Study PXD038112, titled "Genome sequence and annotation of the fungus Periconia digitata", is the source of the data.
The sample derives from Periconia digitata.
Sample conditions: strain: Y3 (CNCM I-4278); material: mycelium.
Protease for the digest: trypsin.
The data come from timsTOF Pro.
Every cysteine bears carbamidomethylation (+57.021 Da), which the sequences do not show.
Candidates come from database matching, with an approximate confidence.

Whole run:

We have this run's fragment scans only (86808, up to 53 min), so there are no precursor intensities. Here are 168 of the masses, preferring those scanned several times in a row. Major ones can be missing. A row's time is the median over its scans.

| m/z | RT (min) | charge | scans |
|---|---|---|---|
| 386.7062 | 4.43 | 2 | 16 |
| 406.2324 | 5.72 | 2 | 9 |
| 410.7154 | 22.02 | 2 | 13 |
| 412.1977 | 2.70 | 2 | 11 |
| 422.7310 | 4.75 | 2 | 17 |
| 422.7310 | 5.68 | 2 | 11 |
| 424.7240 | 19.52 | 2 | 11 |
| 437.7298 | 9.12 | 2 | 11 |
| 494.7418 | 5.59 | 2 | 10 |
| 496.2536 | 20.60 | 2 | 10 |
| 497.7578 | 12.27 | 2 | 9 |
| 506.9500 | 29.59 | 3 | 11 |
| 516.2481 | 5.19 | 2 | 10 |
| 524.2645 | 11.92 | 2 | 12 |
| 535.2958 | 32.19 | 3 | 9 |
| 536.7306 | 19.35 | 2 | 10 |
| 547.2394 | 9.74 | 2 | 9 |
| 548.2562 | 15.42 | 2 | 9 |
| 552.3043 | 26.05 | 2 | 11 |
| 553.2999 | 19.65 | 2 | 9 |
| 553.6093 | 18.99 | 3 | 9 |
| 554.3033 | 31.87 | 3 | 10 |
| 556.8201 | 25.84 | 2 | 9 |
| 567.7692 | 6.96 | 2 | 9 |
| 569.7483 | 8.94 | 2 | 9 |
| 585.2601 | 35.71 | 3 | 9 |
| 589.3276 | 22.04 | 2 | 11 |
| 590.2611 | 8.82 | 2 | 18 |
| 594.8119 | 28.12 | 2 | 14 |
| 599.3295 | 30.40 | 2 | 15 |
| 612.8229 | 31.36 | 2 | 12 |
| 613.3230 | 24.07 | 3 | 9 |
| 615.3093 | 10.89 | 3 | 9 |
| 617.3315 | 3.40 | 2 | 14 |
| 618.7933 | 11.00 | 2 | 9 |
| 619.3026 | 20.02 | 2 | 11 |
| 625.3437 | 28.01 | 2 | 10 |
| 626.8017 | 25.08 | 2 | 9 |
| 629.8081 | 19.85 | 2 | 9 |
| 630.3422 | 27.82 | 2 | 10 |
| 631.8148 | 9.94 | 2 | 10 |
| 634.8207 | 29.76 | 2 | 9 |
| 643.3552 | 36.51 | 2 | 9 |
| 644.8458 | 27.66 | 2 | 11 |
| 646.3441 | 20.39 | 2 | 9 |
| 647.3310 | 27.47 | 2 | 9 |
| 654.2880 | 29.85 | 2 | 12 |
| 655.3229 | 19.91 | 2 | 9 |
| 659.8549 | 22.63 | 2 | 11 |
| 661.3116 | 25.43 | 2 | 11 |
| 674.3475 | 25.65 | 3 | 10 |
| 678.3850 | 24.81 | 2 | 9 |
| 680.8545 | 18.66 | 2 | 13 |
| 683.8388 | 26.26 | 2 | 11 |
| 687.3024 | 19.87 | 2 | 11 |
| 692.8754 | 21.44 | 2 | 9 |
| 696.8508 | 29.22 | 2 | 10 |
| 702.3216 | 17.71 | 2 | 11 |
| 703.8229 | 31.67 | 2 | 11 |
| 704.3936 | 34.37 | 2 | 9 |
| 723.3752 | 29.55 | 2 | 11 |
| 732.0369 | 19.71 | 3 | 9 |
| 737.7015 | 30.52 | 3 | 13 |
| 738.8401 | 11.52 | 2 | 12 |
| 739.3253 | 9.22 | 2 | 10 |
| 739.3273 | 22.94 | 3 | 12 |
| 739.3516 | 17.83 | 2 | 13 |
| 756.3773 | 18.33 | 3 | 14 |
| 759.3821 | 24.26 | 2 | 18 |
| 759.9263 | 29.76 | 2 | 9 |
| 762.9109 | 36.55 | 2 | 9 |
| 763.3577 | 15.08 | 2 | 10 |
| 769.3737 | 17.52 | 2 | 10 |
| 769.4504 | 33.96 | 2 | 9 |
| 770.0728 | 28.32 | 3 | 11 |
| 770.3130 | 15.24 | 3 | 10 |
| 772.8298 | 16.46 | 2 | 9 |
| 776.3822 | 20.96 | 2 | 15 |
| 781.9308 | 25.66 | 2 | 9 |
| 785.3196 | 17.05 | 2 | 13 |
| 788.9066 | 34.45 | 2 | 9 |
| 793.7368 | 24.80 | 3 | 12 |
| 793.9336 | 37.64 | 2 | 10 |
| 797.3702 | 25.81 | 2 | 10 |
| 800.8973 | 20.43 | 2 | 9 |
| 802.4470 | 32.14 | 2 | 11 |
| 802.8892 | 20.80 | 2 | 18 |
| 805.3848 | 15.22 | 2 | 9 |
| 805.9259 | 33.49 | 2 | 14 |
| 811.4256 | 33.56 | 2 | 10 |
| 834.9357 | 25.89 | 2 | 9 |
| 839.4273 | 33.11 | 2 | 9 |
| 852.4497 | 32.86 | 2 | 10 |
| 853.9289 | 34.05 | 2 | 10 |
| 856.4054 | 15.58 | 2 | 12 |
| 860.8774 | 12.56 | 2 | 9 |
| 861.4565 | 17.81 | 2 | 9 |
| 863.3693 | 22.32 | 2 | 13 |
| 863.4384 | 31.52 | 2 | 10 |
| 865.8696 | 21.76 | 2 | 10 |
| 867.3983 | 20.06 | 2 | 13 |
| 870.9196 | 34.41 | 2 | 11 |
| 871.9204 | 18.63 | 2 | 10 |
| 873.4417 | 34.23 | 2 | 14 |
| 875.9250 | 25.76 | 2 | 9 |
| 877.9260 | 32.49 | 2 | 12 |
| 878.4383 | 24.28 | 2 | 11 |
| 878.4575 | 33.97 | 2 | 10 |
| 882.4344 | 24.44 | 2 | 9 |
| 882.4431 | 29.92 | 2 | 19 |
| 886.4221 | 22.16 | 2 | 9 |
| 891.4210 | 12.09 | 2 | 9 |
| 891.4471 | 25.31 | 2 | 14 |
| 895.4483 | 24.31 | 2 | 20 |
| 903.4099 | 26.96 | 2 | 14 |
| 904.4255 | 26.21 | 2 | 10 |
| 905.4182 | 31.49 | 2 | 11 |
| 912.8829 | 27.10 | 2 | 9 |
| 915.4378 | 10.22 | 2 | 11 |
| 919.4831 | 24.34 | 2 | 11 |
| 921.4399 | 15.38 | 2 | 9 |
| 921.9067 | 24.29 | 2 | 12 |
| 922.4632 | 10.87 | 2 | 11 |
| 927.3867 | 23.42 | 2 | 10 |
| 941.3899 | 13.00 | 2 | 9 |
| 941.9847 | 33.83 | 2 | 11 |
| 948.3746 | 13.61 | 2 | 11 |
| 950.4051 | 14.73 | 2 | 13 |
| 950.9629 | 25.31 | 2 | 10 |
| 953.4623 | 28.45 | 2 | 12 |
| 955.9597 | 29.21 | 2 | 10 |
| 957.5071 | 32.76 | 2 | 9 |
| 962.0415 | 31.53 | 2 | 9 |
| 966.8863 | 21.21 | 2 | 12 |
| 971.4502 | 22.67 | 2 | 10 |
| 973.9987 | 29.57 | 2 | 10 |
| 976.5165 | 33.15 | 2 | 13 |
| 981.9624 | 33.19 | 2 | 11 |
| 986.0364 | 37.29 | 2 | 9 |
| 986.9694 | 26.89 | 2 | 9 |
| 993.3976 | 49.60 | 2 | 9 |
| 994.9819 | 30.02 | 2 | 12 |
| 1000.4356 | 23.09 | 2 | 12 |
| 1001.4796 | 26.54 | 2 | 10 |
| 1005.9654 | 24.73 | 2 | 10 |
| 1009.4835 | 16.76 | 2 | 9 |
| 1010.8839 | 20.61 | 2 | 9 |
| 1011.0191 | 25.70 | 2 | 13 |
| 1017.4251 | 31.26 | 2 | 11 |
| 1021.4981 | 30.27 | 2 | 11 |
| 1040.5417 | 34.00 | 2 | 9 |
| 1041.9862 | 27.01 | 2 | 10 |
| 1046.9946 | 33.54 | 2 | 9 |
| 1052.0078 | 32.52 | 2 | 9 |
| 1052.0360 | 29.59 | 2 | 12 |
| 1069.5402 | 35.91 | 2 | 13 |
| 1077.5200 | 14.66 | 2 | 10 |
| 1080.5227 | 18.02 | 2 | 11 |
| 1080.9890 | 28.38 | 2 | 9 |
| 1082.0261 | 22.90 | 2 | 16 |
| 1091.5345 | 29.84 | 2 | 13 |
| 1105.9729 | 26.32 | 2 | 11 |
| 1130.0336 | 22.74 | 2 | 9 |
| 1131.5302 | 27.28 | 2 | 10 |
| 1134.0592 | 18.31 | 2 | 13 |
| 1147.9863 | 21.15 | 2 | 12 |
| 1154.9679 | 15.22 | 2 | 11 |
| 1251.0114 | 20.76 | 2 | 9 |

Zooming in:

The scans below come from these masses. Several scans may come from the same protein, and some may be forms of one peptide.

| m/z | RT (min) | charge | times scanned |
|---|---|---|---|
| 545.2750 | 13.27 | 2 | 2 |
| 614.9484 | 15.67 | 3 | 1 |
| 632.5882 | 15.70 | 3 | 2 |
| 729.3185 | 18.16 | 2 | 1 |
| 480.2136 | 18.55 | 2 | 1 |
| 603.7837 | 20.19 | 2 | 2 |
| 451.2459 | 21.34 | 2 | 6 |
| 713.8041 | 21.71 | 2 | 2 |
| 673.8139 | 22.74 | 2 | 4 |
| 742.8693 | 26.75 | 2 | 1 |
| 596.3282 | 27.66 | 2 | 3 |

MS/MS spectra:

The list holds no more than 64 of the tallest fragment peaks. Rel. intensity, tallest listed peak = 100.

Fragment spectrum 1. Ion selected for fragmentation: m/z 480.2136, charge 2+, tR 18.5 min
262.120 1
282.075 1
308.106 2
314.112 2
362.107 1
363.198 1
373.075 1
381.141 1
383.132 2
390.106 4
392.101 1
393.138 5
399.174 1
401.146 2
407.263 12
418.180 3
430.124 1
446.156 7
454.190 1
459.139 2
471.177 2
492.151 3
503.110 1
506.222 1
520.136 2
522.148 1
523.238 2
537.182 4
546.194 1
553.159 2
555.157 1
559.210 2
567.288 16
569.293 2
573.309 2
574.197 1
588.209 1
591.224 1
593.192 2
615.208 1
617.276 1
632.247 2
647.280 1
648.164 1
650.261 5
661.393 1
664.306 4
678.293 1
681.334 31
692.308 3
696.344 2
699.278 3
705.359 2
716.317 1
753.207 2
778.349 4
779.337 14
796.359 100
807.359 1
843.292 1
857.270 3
Assigned peaks:
internal-CF	308.106
internal-DNC	390.106
b3	393.138
y3	407.263
y4	567.288
y5-NH3	664.306
y5	681.334
y6-H2O	778.349
y6-NH3	779.337
y6	796.359
Best match: YDNCFLK 0.99

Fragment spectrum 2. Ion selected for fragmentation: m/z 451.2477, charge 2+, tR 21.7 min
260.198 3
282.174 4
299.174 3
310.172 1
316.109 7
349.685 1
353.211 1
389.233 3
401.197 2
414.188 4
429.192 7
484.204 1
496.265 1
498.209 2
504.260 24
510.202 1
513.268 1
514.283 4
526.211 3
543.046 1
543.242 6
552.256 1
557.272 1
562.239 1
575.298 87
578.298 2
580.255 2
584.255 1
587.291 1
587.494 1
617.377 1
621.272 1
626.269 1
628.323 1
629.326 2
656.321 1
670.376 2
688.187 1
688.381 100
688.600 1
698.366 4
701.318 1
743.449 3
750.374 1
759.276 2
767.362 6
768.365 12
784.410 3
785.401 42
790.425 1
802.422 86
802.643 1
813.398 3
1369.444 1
Assigned peaks:
y2	260.198
b3-NH3	310.172
internal-ADE	316.109
y3	389.233
internal-IADE	429.192
y4	504.260
b5	513.268
y5	575.298
y6-H2O	670.376
y6	688.381
y7-H2O	784.410
y7-NH3	785.401
y7	802.422
Best match: VNIADELK 0.99

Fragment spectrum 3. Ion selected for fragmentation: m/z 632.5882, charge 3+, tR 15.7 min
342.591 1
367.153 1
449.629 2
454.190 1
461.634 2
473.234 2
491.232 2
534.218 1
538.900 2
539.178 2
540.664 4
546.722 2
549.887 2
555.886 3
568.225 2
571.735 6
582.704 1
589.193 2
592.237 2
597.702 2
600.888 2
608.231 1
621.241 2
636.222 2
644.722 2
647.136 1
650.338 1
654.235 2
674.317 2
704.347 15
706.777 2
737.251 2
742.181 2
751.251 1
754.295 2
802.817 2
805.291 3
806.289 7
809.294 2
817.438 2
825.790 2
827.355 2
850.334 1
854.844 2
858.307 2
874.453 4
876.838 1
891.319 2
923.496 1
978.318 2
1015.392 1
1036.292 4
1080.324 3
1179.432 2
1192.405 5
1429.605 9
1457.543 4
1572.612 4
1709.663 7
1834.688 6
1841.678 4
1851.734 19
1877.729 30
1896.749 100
Assigned peaks: nothing assigned
Best match: not identified

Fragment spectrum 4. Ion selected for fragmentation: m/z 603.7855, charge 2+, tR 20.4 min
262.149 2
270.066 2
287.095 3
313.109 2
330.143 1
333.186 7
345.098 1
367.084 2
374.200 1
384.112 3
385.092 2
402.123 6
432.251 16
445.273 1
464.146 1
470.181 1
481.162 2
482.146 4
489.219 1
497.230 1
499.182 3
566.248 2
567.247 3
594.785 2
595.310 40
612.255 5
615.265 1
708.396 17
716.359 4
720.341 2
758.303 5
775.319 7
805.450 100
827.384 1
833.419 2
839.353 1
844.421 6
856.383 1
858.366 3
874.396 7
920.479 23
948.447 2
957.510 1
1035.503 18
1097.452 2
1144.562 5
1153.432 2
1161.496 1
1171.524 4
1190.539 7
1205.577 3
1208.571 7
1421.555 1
Assigned peaks:
y2	262.149
b3-NH3	270.066
b3	287.095
y3	333.186
b4-H2O	384.112
b4-NH3	385.092
b4	402.123
y4	432.251
b5-H2O	481.162
b5-NH3	482.146
b5	499.182
precursor-H2O++	594.785
y5	595.310
b6	612.255
y6	708.396
b7-NH3	758.303
b7	775.319
y7	805.450
b8-H2O	856.383
b8	874.396
y8	920.479
y9	1035.503
Best match: GNDDPLYVASR 0.99

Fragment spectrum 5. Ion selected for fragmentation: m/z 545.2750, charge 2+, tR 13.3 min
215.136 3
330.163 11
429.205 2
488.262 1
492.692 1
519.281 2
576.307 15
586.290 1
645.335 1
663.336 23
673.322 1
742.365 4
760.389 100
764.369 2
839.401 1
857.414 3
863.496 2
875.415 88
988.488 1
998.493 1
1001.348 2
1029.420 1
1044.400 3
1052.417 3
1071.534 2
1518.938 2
Assigned peaks:
b2	215.136
b3	330.163
y9-H2O++	429.205
y5	519.281
y6	576.307
y7-H2O	645.335
y7	663.336
y8-H2O	742.365
y8	760.389
y9-H2O	857.414
y9	875.415
y10	988.488
Best match: TLDPSGSSGIR 0.99

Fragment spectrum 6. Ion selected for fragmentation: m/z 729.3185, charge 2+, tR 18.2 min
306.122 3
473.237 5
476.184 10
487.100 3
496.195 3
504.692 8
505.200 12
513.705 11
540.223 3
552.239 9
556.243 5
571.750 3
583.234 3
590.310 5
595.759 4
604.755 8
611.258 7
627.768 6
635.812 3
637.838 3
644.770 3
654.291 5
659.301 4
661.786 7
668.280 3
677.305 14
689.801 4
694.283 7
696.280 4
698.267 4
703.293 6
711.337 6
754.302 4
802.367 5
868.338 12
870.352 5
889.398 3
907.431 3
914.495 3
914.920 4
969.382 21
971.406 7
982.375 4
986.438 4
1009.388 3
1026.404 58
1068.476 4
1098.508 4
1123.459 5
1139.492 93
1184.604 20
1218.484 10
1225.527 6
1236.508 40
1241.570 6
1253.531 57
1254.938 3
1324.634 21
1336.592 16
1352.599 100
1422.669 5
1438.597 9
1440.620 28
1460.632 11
Assigned peaks:
b3-H2O	306.122
b9-H2O++	476.184
b10-NH3++	505.200
b10++	513.705
b5	552.239
y6	590.310
b7	754.302
b8	868.338
b9	969.382
b10-NH3	1009.388
b10	1026.404
b11	1139.492
b12-NH3	1236.508
b12	1253.531
b13	1352.599
Best match: DAHVESDNTGLNVS 0.99

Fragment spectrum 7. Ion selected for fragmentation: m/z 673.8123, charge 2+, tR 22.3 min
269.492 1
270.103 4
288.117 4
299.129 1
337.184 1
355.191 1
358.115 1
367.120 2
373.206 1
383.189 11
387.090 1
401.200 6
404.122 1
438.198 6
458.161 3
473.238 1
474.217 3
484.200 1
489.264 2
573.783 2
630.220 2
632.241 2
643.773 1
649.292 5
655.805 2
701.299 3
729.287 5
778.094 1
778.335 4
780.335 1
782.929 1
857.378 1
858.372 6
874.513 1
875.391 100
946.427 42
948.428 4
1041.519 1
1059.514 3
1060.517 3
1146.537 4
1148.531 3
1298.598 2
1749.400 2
Assigned peaks:
b3-H2O	270.103
b3	288.117
a4	373.206
b4-H2O	383.189
b4	401.200
internal-ECN	404.122
y7++	438.198
y4	489.264
y10++	573.783
internal-PECNE	630.220
y5	649.292
internal-PECNEV	729.287
y6	778.335
y7-H2O	857.378
b8	858.372
y7	875.391
y8	946.427
y9	1059.514
y9 M+1	1060.517
y10	1146.537
Best match: (ac)-SASLAPECNEVK 0.99

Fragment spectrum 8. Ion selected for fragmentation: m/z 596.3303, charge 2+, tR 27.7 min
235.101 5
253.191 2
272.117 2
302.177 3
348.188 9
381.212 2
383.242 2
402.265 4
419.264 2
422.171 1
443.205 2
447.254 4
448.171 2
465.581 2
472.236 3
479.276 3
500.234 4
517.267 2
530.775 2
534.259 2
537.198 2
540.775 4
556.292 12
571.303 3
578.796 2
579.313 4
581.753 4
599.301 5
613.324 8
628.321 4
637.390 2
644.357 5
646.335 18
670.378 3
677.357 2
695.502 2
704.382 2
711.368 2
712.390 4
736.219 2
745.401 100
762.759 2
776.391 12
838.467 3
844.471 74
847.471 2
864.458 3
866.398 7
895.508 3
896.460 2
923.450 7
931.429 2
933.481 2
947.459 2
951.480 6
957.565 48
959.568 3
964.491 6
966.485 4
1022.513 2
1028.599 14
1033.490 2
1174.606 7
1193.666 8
Assigned peaks:
b2	235.101
b3	348.188
y4	402.265
a4	419.264
b4	447.254
y9++	479.276
y6-H2O	628.321
y6	646.335
y7	745.401
y8	844.471
y9	957.565
y10	1028.599
Best match: YALVVEDGVVK 0.99

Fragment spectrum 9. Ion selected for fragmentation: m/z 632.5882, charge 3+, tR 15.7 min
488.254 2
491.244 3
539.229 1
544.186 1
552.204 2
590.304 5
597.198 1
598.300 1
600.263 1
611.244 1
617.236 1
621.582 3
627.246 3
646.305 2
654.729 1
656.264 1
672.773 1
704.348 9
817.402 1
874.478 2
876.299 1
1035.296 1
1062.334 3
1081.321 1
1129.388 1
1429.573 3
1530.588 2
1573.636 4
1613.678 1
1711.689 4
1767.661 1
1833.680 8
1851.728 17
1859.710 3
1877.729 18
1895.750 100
Assigned peaks:
y10++	488.254
y5	491.244
y6	590.304
y13++	646.305
y7	704.348
y9	874.478
precursor	1895.750
Best match: DAHVESDNTGLNVSAADK with an iron(III) ion in place of three protons (+52.911 Da) (unlocalised) 0.40

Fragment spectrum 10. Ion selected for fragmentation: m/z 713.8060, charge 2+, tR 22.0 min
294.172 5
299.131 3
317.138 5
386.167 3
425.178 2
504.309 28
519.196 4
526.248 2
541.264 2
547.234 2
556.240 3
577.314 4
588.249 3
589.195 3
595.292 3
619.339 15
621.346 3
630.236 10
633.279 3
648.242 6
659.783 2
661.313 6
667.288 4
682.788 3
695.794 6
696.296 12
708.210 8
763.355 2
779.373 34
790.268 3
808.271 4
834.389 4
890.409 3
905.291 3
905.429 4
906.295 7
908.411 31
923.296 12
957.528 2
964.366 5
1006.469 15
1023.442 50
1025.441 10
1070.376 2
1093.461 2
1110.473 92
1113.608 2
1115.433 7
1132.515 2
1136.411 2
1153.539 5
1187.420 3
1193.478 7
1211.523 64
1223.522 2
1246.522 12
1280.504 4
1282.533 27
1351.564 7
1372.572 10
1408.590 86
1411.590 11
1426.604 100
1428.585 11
Assigned peaks:
b4-H2O	299.131
b4	317.138
b5-H2O	386.167
y4	504.309
b6	519.196
y9-NH3++	547.234
y5	619.339
b7-H2O	630.236
y11-NH3++	633.279
b7	648.242
y6	779.373
b8-H2O	790.268
b8	808.271
y7-H2O	890.409
b9-H2O	905.291
y7	908.411
b9	923.296
y8	1023.442
y9-NH3	1093.461
y9	1110.473
b11-H2O	1115.433
y10	1211.523
b12	1280.504
y11	1282.533
y12-H2O	1351.564
precursor	1426.604
Best match: GSATSDECDPLFK 0.99

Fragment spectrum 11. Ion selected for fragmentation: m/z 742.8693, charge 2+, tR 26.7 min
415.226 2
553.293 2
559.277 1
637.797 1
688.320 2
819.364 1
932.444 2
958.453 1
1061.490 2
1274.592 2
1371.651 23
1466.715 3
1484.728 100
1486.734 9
Assigned peaks:
y4	415.226
b5	553.293
y6	559.277
y12++	637.797
y7	688.320
y8	819.364
y9	932.444
y10	1061.490
y12	1274.592
y13	1371.651
precursor	1484.728
Best match: IPNVELMEGSPGNK 0.99

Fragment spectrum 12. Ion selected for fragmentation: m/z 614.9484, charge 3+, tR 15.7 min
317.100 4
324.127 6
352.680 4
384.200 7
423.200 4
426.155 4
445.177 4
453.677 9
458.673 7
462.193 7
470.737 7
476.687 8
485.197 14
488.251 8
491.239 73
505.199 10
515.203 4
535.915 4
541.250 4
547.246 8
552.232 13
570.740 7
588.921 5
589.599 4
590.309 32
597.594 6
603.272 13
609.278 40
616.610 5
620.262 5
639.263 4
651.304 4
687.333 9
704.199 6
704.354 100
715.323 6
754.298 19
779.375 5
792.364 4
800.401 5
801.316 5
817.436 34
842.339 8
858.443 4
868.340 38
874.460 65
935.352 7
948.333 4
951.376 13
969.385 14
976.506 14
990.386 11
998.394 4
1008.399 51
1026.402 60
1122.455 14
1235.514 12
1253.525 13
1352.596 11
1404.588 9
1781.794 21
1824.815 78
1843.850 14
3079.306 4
Against scan 6, this peptide measures about 385.20 Da heavier. Shared peaks include scan 6's b5, b7, b8, b9, b10, b12 and b13.
Assigned peaks:
b3	324.127
y7++	352.680
b4	423.200
b8-NH3++	426.155
b9-NH3++	476.687
b9++	485.197
y10++	488.251
y5	491.239
b10-NH3++	505.199
b5	552.232
y6	590.309
precursor-NH3+++	609.278
b6	639.263
y7-NH3	687.333
y7	704.354
b7	754.298
y8-NH3	800.401
y8	817.436
b8	868.340
y9	874.460
b9-H2O	951.376
b9	969.385
b10-H2O	1008.399
b10	1026.402
b11-NH3	1122.455
b12-H2O	1235.514
b12	1253.525
b13	1352.596
Best match: DAHVESDNTGLNVSAADK 0.99

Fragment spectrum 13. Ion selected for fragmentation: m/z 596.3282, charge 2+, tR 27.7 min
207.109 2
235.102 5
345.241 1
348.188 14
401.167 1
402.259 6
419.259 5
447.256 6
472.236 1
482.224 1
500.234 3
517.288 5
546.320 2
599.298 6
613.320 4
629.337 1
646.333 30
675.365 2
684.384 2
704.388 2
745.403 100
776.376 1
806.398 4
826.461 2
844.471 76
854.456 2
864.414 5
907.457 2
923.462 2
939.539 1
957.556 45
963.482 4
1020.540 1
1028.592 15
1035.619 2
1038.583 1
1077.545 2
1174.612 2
Same precursor as scan 8 and at about the same time. Recurring here: scan 8's b2, b3, b4, y6, y7, y8, y9 and y10.
Assigned peaks:
a2	207.109
b2	235.102
y3	345.241
b3	348.188
a4	419.259
b4	447.256
y5	517.288
b5	546.320
y6	646.333
b6	675.365
y7	745.403
y8-H2O	826.461
y8	844.471
y9-H2O	939.539
y9	957.556
y10	1028.592
Best match: YALVVEDGVVK 0.99

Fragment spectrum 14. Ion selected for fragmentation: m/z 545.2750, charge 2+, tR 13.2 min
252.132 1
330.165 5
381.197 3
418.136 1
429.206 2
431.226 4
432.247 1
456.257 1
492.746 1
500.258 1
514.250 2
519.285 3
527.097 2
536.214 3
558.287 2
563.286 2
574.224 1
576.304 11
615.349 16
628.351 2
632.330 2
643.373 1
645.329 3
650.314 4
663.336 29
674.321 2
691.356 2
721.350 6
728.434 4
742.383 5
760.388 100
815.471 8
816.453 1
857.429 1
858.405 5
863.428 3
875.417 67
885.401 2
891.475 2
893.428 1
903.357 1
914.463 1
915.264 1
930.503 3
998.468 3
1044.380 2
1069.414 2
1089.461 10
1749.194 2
The same precursor as scan 5 and at about the same time. The peaks in common include scan 5's b3, y5, y6, y7, y8 and y9.
Assigned peaks:
b3	330.165
y9-H2O++	429.206
y4	432.247
b5	514.250
y5	519.285
y6-H2O	558.287
y6	576.304
y7-H2O	645.329
y7	663.336
y8-H2O	742.383
y8	760.388
y9	875.417
Best match: TLDPSGSSGIR 0.99

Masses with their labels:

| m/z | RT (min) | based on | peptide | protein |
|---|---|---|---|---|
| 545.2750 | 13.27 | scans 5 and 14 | TLDPSGSSGIR | Thioredoxin domain-containing protein (A0A9W4XKF0) |
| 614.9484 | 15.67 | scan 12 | DAHVESDNTGLNVSAADK | Thioredoxin domain-containing protein (A0A9W4XKF0) |
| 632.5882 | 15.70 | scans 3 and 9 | DAHVESDNTGLNVSAADK, carrying an iron(III) ion in place of three protons (+52.911 Da) at an undetermined site (only a guess) | Thioredoxin domain-containing protein (A0A9W4XKF0), if the peptide is right |
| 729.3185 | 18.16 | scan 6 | DAHVESDNTGLNVS | Thioredoxin domain-containing protein (A0A9W4XKF0) |
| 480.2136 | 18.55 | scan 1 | YDNCFLK | Uncharacterized protein (A0A9W4XV58) |
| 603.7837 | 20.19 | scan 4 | GNDDPLYVASR | Uncharacterized protein (A0A9W4XV58) |
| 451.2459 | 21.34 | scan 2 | VNIADELK | Thioredoxin domain-containing protein (A0A9W4XKF0) |
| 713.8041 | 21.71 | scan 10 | GSATSDECDPLFK | Uncharacterized protein (A0A9W4XV58) |
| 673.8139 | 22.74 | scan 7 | (ac)-SASLAPECNEVK | Uncharacterized protein (A0A9W4XV58) |
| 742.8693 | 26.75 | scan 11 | IPNVELMEGSPGNK | Thioredoxin domain-containing protein (A0A9W4XKF0) |
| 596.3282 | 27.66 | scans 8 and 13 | YALVVEDGVVK | Thioredoxin domain-containing protein (A0A9W4XKF0) |

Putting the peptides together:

- Scans 1, 4, 7 and 10: 4 peptides of Uncharacterized protein (PDIGIT_LOCUS12037, A0A9W4XV58). These scans cover residues 2-13, 16-22, 50-62 and 183-193 of its 278 residues.
- Scans 2, 5, 6, 8, 11, 12, 13 and 14: 6 peptides of Thioredoxin domain-containing protein (PDIGIT_LOCUS8288, A0A9W4XKF0). These scans cover residues 107-128, 182-192 and 223-251 of its 255 residues. Scan 9 may belong here too.